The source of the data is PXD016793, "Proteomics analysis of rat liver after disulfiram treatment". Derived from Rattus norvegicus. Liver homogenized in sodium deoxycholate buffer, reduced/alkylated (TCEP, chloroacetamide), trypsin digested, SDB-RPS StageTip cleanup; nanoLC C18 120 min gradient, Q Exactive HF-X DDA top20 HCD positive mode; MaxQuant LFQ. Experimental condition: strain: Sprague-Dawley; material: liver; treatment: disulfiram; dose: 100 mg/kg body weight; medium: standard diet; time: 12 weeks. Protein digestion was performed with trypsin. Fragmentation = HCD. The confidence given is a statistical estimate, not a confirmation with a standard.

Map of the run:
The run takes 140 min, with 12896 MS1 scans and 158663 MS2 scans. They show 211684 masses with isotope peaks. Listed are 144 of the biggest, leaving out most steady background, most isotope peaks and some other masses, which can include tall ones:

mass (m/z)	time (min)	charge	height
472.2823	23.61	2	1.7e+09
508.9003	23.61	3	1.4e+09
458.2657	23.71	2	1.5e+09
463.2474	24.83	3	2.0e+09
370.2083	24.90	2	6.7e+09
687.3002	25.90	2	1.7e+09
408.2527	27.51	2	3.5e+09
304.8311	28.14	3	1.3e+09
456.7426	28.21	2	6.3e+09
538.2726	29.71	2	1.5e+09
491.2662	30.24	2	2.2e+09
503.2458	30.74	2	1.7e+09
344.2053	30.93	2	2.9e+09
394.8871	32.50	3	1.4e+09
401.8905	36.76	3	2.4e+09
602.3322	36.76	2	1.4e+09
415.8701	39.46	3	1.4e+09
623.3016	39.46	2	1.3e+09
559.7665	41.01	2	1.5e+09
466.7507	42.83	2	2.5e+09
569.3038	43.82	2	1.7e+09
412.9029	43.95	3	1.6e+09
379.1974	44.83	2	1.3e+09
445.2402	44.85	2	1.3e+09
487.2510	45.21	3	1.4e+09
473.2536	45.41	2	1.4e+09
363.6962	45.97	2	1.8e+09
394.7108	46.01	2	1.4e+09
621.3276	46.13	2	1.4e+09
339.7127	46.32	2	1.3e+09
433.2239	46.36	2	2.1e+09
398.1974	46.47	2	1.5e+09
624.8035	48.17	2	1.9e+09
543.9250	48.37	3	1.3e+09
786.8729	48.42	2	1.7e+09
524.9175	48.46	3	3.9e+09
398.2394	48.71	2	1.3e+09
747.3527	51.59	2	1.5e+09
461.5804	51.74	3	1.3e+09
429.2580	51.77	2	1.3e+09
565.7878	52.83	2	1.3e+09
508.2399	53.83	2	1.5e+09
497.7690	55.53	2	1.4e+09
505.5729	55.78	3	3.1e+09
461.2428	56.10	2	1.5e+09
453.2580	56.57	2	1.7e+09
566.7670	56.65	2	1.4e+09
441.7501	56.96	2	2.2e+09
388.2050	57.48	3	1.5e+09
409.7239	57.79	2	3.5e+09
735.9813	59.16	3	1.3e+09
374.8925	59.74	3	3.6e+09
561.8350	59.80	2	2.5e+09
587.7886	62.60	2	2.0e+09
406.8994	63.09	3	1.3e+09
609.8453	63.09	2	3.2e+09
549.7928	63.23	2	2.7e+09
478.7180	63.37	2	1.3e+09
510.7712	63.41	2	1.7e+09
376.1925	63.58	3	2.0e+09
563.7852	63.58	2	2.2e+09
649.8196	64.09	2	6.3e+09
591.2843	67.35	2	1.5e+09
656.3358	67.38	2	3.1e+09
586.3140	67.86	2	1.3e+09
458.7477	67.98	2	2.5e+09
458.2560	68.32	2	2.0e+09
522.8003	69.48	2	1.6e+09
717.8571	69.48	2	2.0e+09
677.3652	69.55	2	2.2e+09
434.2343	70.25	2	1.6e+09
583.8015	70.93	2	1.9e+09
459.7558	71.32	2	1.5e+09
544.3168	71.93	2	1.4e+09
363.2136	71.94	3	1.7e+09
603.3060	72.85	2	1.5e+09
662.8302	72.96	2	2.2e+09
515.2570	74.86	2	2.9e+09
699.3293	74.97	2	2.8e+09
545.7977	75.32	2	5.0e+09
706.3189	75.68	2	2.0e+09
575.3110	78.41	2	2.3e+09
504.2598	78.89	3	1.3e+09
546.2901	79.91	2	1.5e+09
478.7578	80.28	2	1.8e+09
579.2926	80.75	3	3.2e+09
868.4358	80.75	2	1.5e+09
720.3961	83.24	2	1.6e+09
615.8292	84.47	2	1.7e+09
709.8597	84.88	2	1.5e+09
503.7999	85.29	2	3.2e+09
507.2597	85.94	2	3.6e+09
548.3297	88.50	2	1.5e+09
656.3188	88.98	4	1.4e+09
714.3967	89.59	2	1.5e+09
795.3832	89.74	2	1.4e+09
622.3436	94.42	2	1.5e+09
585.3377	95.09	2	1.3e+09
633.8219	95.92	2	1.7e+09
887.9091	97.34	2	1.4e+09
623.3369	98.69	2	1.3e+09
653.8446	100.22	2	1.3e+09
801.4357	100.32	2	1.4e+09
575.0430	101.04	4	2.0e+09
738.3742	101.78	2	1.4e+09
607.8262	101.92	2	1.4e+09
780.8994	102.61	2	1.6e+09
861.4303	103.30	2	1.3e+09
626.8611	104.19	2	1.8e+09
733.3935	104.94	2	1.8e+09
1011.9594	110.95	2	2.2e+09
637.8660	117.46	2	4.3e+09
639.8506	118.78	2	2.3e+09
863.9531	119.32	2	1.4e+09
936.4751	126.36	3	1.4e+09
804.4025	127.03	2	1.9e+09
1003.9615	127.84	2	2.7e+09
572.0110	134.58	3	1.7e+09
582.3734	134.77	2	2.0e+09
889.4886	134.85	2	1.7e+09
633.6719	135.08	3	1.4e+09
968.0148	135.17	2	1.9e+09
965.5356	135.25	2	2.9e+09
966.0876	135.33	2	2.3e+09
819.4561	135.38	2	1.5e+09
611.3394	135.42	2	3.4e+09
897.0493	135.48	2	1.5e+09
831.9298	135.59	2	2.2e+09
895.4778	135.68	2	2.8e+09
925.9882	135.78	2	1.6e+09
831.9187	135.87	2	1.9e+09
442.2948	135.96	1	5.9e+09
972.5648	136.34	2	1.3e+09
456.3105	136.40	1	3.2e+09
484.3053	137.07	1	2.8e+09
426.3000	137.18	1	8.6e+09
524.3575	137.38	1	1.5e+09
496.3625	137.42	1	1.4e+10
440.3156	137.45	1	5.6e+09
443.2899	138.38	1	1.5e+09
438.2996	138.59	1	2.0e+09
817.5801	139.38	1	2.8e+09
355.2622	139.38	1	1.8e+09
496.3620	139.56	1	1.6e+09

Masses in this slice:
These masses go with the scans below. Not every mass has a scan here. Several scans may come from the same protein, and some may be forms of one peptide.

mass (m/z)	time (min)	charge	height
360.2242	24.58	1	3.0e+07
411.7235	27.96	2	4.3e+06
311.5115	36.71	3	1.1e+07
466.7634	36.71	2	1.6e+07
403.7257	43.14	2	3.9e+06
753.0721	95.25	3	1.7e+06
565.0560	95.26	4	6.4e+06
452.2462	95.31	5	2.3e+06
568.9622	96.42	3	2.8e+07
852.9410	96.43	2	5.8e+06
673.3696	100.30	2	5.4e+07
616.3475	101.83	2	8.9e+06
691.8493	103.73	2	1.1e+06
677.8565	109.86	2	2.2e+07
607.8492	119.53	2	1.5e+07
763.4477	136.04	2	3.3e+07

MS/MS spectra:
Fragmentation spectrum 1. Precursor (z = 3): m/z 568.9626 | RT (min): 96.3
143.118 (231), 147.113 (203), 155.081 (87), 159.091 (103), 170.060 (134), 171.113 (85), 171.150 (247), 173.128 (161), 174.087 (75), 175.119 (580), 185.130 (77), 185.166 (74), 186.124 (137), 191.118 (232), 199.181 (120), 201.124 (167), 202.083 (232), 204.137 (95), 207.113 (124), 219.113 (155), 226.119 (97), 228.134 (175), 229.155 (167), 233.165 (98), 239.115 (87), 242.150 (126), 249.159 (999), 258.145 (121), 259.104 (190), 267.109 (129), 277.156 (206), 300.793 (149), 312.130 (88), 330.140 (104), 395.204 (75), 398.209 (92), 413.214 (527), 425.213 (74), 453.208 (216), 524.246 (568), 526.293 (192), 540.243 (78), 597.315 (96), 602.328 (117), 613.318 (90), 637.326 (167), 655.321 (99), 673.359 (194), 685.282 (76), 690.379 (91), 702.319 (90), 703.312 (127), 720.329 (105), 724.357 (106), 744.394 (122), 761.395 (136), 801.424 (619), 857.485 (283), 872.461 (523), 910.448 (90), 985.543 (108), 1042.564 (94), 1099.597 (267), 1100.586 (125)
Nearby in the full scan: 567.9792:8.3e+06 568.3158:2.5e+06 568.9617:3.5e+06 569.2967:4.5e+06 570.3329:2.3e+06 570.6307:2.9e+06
Interpretation: YLNSGAGGLAGAFIHEK
Posterior probability: 0.99
Fragment matches: internal GL-28 at 143.118, y1 at 147.113, internal GL at 171.113, internal NS-28 at 174.087, internal LA at 185.130, internal AF-28 at 191.118, internal NS at 202.083, y3^2 at 207.113, internal AF at 219.113, internal LN at 228.134, internal HE-28 at 239.115, internal GLA at 242.150, a2 at 249.159, y2-18 at 258.145, internal NSG at 259.104, internal HE at 267.109, b2 at 277.156, internal NSGA at 330.140, y3-18 at 395.204, y3 at 413.214, y4 at 526.293, y5 at 673.359, b8-18 at 702.319, b8-17 at 703.312, b8 at 720.329, y6 at 744.394, y7 at 801.424, y8 at 872.461, y9 at 985.543, y10 at 1042.564, y11 at 1099.597

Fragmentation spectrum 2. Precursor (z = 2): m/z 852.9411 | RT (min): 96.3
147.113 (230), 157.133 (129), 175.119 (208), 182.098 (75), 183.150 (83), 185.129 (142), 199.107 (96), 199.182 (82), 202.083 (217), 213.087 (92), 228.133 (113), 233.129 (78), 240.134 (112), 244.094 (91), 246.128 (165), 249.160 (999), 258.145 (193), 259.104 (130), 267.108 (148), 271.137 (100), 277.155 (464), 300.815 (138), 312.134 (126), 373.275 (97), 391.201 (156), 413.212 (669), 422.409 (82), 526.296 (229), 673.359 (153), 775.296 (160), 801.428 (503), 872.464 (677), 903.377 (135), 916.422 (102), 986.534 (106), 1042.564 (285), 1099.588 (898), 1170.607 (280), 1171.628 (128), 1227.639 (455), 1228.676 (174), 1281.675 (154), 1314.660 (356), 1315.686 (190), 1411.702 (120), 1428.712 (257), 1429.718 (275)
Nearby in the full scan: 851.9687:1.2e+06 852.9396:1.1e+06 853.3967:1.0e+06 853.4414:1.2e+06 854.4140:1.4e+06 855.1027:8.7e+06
Same neutral mass as scan 1, at another charge and at about the same time. Recurring here: scan 1's y1, y3, y4, y5, y7, y8, y10 and y11.
Interpretation: YLNSGAGGLAGAFIHEK
Posterior probability: 0.99
Fragment matches: y1 at 147.113, internal LA-28 at 157.133, internal LA at 185.129, internal NS at 202.083, internal LN at 228.133, a2 at 249.160, y2-18 at 258.145, internal NSG at 259.104, internal HE at 267.108, b2 at 277.155, b3 at 391.201, y3 at 413.212, y4 at 526.296, y5 at 673.359, y7 at 801.428, y8 at 872.464, y10 at 1042.564, y11 at 1099.588, y12 at 1170.607, y13 at 1227.639, y14 at 1314.660, b15-18 at 1411.702, y15 at 1428.712, b15 at 1429.718

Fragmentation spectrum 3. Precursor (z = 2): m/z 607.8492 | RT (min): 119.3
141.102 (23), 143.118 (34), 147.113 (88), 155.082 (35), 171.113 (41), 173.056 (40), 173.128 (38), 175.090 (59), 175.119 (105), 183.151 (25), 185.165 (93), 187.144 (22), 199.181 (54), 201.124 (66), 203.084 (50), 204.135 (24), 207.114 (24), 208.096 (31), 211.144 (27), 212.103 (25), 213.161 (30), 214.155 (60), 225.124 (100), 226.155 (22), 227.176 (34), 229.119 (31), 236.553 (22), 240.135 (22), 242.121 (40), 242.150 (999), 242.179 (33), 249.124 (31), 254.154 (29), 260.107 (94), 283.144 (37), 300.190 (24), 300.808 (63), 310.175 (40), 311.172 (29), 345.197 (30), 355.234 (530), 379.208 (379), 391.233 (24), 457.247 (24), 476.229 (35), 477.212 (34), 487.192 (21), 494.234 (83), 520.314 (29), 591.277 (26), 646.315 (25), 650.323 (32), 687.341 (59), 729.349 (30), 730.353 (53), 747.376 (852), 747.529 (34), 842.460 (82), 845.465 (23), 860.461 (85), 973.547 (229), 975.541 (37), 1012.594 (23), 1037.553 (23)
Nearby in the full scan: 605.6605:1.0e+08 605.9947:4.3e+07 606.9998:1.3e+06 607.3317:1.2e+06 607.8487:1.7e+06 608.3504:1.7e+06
Interpretation: LQLIPGVN[Deamidated]GFR
Posterior probability: 0.99
Fragment matches: internal PG at 155.082, internal N[Deamidated]G at 173.056, y1 at 175.119, internal IP-28 at 183.151, internal LI-28 at 199.181, internal IP at 211.144, a2 at 214.155, b2-17 at 225.124, internal LI at 227.176, b2 at 242.150, b3 at 355.234, y3 at 379.208, y4-17 at 477.212, y4 at 494.234, y6 at 650.323, y7-17 at 730.353, y7 at 747.376, y8 at 860.461, y9 at 973.547

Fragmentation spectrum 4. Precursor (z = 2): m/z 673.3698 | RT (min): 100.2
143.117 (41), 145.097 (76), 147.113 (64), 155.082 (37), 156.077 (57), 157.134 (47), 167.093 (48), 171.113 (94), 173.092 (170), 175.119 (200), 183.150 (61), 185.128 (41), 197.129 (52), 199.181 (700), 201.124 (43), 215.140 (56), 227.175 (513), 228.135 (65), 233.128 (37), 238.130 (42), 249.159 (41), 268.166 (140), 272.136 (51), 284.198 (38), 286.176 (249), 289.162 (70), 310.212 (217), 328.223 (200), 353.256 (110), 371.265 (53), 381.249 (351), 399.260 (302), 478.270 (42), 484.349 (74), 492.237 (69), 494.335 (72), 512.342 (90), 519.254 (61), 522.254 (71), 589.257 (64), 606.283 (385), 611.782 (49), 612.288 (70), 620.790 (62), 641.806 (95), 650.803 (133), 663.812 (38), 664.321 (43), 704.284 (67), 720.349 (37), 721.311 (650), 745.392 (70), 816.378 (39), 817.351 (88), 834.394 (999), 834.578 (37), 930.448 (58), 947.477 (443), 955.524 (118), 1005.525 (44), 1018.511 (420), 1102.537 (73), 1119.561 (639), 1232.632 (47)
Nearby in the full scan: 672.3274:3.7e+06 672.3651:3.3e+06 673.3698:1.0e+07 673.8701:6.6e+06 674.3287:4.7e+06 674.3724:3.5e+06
Interpretation: LLTAILDSTERN
Posterior probability: 0.99
Fragment matches: internal TA-28 at 145.097, internal TA-18 at 155.082, internal AI-28 at 157.134, internal TA at 173.092, internal AI at 185.128, internal LT-18 at 197.129, a2 at 199.181, internal LT at 215.140, b2 at 227.175, internal LTA-18 at 268.166, y2-17 at 272.136, internal LTA at 286.176, y2 at 289.162, b3-18 at 310.212, b3 at 328.223, a4 at 371.265, b4-18 at 381.249, b4 at 399.260, a5 at 484.349, b5-18 at 494.335, b5 at 512.342, y4 at 519.254, y5-17 at 589.257, y5 at 606.283, y6-17 at 704.284, y6 at 721.311, y7-18 at 816.378, y7 at 834.394, y8-17 at 930.448, y8 at 947.477, y9 at 1018.511, y10-17 at 1102.537, y10 at 1119.561

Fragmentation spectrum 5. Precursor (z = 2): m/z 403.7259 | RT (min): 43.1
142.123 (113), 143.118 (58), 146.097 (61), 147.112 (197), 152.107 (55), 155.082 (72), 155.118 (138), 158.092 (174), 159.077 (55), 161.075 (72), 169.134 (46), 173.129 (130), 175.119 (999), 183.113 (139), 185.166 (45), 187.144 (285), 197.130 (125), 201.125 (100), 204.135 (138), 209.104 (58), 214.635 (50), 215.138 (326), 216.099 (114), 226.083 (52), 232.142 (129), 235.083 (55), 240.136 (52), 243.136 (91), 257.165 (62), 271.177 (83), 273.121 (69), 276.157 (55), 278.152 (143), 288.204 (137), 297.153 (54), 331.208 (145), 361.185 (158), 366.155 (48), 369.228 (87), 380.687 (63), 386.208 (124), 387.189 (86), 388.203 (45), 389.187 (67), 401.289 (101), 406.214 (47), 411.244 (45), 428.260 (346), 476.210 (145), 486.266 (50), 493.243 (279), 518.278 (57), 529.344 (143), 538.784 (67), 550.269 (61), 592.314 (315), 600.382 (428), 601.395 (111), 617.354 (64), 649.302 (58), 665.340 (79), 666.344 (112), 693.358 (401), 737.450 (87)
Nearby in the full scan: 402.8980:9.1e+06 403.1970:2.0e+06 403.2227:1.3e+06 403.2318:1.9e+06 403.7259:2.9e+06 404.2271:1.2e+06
Interpretation: ITVSQMK
Posterior probability: 0.99
Fragment matches: y1 at 147.112, a2 at 187.144, b2-18 at 197.130, b2 at 215.138, y2 at 278.152, y3-18 at 388.203, y3-17 at 389.187, y3 at 406.214, y4 at 493.243, y5 at 592.314, y6 at 693.358

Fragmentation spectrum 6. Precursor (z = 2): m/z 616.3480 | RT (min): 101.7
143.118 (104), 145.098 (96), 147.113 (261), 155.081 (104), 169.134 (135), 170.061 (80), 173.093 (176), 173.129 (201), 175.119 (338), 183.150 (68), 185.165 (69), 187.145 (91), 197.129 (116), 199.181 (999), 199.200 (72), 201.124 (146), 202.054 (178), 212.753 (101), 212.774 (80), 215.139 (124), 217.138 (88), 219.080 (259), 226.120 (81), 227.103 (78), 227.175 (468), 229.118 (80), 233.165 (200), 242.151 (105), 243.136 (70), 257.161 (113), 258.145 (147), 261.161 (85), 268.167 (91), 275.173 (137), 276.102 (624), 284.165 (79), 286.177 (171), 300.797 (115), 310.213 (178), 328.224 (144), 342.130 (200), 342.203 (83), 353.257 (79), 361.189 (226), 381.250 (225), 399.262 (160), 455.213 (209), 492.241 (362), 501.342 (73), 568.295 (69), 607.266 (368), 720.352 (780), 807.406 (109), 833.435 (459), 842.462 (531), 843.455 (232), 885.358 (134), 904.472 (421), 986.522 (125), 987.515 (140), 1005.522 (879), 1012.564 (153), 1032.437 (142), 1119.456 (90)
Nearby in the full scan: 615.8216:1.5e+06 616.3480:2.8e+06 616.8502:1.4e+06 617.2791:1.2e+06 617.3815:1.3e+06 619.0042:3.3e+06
Compared with scan 4, the neutral mass is about 114.04 Da lighter. Recurring here: scan 4's b2, b3 and b4. Moved by the same mass: that scan's y2 to 175.119 (y1 here), y5 to 492.241 (y4 here), y6 to 607.266 (y5 here), y7 to 720.352 (y6 here), y8 to 833.435 (y7 here).
Interpretation: LLTAILDSTER
Posterior probability: 0.99
Fragment matches: internal TA-28 at 145.098, internal TA-18 at 155.081, internal TA at 173.093, y1 at 175.119, internal LT-28 at 187.145, internal LT-18 at 197.129, a2 at 199.181, internal LD-28 at 201.124, internal LT at 215.139, b2 at 227.175, internal LD at 229.118, internal LTA-18 at 268.167, internal LTA at 286.177, b3-18 at 310.213, b3 at 328.224, internal ILD at 342.203, b4-18 at 381.250, b4 at 399.262, y4 at 492.241, y5 at 607.266, y6 at 720.352, y7 at 833.435, y8 at 904.472, y9-18 at 987.515, y9 at 1005.522

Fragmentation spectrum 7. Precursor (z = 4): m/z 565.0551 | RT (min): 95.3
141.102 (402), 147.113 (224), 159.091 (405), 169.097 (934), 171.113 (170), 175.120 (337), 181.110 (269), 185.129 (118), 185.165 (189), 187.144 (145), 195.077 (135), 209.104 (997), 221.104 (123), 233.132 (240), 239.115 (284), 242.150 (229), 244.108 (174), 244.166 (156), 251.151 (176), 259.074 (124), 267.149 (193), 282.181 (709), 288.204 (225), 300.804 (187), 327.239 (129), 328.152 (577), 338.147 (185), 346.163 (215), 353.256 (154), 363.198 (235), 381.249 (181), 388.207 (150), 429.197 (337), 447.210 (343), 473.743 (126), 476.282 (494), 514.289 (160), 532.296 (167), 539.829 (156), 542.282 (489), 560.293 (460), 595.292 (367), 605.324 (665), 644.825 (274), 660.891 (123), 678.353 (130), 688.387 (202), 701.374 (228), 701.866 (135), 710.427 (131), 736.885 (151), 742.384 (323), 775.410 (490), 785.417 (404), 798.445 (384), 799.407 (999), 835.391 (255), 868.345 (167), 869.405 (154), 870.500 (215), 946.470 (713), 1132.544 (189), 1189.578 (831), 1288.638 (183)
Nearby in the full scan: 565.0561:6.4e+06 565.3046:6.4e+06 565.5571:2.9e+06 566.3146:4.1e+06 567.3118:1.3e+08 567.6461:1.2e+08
Interpretation: HAHTIKPALVGWFGHELSTR
Posterior probability: 0.99
Fragment matches: internal PA-28 at 141.102, imm W at 159.091, internal PA at 169.097, y1 at 175.120, a2 at 181.110, internal AL at 185.129, b2 at 209.104, internal HT-18 at 221.104, internal HT at 239.115, internal GW at 244.108, internal PAL at 282.181, b3-18 at 328.152, b3 at 346.163, y3 at 363.198, internal PALV at 381.249, b4-18 at 429.197, b4 at 447.210, y8^2 at 473.743, y4 at 476.282, a5 at 532.296, b5-18 at 542.282, b5 at 560.293, y10^2 at 595.292, y5 at 605.324, y11^2 at 644.825, b6 at 688.387, y12^2 at 701.374, y13^2 at 736.885, y6 at 742.384, y14^2 at 785.417, y7 at 799.407, y8 at 946.470, y9 at 1132.544, y10 at 1189.578, y11 at 1288.638

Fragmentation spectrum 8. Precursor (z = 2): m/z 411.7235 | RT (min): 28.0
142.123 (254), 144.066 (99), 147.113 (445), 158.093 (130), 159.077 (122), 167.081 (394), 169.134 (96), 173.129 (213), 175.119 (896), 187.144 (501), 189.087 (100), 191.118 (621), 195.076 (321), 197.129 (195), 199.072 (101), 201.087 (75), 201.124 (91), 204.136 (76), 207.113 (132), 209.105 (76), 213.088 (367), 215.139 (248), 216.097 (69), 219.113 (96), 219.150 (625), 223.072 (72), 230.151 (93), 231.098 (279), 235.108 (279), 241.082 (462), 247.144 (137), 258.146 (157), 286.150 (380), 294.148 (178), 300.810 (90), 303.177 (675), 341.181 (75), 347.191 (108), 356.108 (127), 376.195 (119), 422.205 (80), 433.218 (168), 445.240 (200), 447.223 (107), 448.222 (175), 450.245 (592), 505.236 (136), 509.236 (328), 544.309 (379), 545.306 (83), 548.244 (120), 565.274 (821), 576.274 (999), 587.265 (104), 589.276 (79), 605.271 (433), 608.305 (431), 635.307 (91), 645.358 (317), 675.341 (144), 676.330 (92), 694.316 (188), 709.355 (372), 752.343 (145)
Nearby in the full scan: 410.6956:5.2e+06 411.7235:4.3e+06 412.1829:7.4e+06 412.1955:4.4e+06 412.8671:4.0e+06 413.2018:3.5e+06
Against scan 5, this peptide measures about 16.00 Da heavier. Recurring here: that scan's b2 and y1. Moved by the same mass: scan 5's y2 to 294.148, y3 to 422.205, y4 to 509.236, y5 to 608.305, y6 to 709.355.
Interpretation: ITVSQM[Oxidation]K
Posterior probability: 0.99
Fragment matches: y1 at 147.113, a2 at 187.144, b2-18 at 197.129, b2 at 215.139, y2-64 at 230.151, y2 at 294.148, y3 at 422.205, y4-64 at 445.240, y4 at 509.236, y5-64 at 544.309, y5 at 608.305, y6-64 at 645.358, b6 at 676.330, y6 at 709.355

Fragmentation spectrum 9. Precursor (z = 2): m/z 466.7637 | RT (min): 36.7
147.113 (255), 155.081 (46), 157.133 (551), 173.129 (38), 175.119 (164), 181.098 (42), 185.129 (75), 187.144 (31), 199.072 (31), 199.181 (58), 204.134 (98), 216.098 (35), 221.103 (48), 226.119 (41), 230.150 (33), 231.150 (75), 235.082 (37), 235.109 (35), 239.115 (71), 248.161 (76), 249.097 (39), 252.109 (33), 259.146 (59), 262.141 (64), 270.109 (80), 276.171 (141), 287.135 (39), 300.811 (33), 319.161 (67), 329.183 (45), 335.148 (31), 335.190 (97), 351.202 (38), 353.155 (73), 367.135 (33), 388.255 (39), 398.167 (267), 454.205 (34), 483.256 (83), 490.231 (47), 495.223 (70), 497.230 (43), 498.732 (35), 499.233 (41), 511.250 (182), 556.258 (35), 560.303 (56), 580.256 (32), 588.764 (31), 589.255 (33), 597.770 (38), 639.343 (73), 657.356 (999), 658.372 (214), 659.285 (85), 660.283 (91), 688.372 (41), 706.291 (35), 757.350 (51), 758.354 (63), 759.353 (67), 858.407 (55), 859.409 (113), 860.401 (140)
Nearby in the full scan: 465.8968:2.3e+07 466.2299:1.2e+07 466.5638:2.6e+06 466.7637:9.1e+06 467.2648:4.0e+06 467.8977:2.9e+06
Interpretation: FKPGDQIK
Posterior probability: 0.85
Alternative assignments: something unlisted (0.15)
Fragment matches: y1 at 147.113, b2-17 at 259.146, internal PGD at 270.109, b2 at 276.171, y6^2 at 329.183, y3 at 388.255, internal PGDQ at 398.167, internal PGDQI at 511.250, y5 at 560.303, y6-18 at 639.343, y6 at 657.356
Further peaks fit a co-eluting peptide: ALTNHTVYC[Carbamidomethyl]STK [z=3] - b2 at 185.129, y2 at 248.161, y3 at 335.190, y4 at 495.223, y6 at 757.350, y7 at 858.407

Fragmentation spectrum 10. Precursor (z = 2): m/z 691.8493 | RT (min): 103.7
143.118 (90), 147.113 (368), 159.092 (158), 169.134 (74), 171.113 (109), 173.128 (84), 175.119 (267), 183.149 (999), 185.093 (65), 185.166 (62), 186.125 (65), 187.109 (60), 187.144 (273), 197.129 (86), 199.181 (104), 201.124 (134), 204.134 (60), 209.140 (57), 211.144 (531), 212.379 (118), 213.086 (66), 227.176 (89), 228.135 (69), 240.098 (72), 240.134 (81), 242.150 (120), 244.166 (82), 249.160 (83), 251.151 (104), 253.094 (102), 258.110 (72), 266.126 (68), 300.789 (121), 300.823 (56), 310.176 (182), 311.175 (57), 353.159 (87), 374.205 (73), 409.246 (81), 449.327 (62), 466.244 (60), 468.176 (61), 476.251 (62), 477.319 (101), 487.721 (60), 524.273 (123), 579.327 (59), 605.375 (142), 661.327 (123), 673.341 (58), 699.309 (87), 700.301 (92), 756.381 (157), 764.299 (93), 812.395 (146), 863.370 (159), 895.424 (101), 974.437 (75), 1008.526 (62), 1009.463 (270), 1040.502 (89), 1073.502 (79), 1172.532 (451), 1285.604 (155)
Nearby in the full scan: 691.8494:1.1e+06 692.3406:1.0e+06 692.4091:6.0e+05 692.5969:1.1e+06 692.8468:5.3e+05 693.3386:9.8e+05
Interpretation: PLYNSFHDVYK
Posterior probability: 0.90
Fragment matches: y1 at 147.113, a2 at 183.149, b2 at 211.144, internal HD at 253.094, y2 at 310.176, b3 at 374.205, y3 at 409.246, b8^2 at 487.721, y4 at 524.273, y5 at 661.327, y7 at 895.424, b8 at 974.437, y8 at 1009.463, b9 at 1073.502, y9 at 1172.532, y10 at 1285.604

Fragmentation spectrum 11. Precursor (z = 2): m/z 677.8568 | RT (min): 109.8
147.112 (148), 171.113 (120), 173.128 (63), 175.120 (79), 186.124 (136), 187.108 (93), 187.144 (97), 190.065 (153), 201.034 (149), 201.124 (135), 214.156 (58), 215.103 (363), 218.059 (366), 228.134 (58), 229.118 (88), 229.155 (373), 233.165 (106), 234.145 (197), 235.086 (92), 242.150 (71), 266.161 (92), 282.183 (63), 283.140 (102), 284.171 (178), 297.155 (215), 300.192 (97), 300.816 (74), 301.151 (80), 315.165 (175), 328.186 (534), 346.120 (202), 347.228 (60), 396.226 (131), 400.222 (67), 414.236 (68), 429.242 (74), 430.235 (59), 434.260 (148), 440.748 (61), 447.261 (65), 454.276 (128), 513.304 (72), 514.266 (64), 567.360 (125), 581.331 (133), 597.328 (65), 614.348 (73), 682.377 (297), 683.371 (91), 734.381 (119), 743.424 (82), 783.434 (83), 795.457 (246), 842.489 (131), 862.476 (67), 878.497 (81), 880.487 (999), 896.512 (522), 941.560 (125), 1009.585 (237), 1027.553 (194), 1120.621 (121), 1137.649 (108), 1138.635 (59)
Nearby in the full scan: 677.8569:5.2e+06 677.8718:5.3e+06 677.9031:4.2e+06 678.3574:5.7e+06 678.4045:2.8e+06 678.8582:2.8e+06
Interpretation: GC[Carbamidomethyl]QLTLTFSISK
Posterior probability: 0.99
Fragment matches: y1 at 147.112, a2 at 190.065, b2 at 218.059, y2 at 234.145, b3 at 346.120, y3 at 347.228, y4 at 434.260, y5 at 581.331, y6 at 682.377, y7 at 795.457, y8-18 at 878.497, y8 at 896.512, y9 at 1009.585, y10-17 at 1120.621, y10 at 1137.649
Further peaks fit a co-eluting peptide: VDLFPTDIGLHK [z=2] - b2 at 215.103, y2 at 284.171, b3 at 328.186, y4 at 454.276, y5 at 567.360, y7 at 783.434, y8 at 880.487, y9 at 1027.553

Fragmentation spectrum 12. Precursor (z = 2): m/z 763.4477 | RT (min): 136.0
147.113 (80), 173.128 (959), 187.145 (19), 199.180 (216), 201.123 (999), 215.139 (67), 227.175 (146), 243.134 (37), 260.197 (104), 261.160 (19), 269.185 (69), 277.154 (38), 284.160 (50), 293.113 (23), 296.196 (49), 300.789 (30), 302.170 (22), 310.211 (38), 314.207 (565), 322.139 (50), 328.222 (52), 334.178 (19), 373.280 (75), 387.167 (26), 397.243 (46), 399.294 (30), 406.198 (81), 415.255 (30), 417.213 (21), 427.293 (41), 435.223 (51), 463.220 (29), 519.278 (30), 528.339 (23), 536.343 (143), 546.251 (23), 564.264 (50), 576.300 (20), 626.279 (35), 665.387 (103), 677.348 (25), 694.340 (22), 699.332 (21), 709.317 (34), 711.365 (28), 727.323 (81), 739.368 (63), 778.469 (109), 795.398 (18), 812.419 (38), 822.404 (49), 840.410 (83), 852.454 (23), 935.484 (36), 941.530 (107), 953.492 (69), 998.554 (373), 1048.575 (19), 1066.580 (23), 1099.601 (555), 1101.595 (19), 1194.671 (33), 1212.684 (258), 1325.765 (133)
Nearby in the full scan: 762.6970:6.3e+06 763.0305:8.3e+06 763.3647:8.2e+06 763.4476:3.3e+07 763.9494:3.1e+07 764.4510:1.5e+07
Interpretation: SILLTGYLEYLLK
Posterior probability: 0.99
Fragment matches: y1 at 147.113, a2 at 173.128, internal LT-28 at 187.145, internal IL-28 at 199.180, b2 at 201.123, internal LT at 215.139, internal IL at 227.175, internal LE at 243.134, y2 at 260.197, internal YL at 277.154, internal EY at 293.113, b3-18 at 296.196, internal LLT-18 at 310.211, b3 at 314.207, internal TGY at 322.139, internal LLT at 328.222, internal GYL at 334.178, y3 at 373.280, a4 at 399.294, internal YLE at 406.198, b4 at 427.293, internal LTGY at 435.223, internal GYLE at 463.220, internal LEYL at 519.278, b5 at 528.339, y4 at 536.343, y5 at 665.387, y6 at 778.469, y7 at 941.530, y8 at 998.554, y9 at 1099.601, y10-18 at 1194.671, y10 at 1212.684, y11 at 1325.765

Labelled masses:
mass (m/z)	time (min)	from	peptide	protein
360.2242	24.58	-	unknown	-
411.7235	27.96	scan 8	ITVSQM[Oxidation]K	Frrs1
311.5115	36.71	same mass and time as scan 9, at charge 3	FKPGDQIK	Frrs1
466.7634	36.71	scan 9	FKPGDQIK	Frrs1
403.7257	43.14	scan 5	ITVSQMK	Frrs1
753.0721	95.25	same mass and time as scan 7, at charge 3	HAHTIKPALVGWFGHELSTR	Kynu
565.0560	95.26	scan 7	HAHTIKPALVGWFGHELSTR	Kynu
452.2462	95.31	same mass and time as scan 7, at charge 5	HAHTIKPALVGWFGHELSTR	Kynu
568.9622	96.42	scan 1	YLNSGAGGLAGAFIHEK	Kynu
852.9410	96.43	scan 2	YLNSGAGGLAGAFIHEK	Kynu
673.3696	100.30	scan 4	LLTAILDSTERN	Kynu
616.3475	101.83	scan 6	LLTAILDSTER	Kynu
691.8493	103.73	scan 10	PLYNSFHDVYK	Kynu
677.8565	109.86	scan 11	GC[Carbamidomethyl]QLTLTFSISK	Kynu
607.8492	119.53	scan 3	LQLIPGVN[Deamidated]GFR	Kynu
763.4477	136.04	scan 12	SILLTGYLEYLLK	Kynu

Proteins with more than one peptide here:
- Scans 1, 2, 3, 4, 6, 7, 10, 11 and 12: 8 peptides of Kynureninase (Kynu, P70712). These scans cover residues 277-313, 320-330, 361-373, 400-411, 439-449 and 453-464 of its 464 residues.
- Scans 5, 8 and 9: 2 peptides of Ferric-chelate reductase 1 (Frrs1, A0A8I6A9S0). These scans cover residues 73-87 of its 614 residues.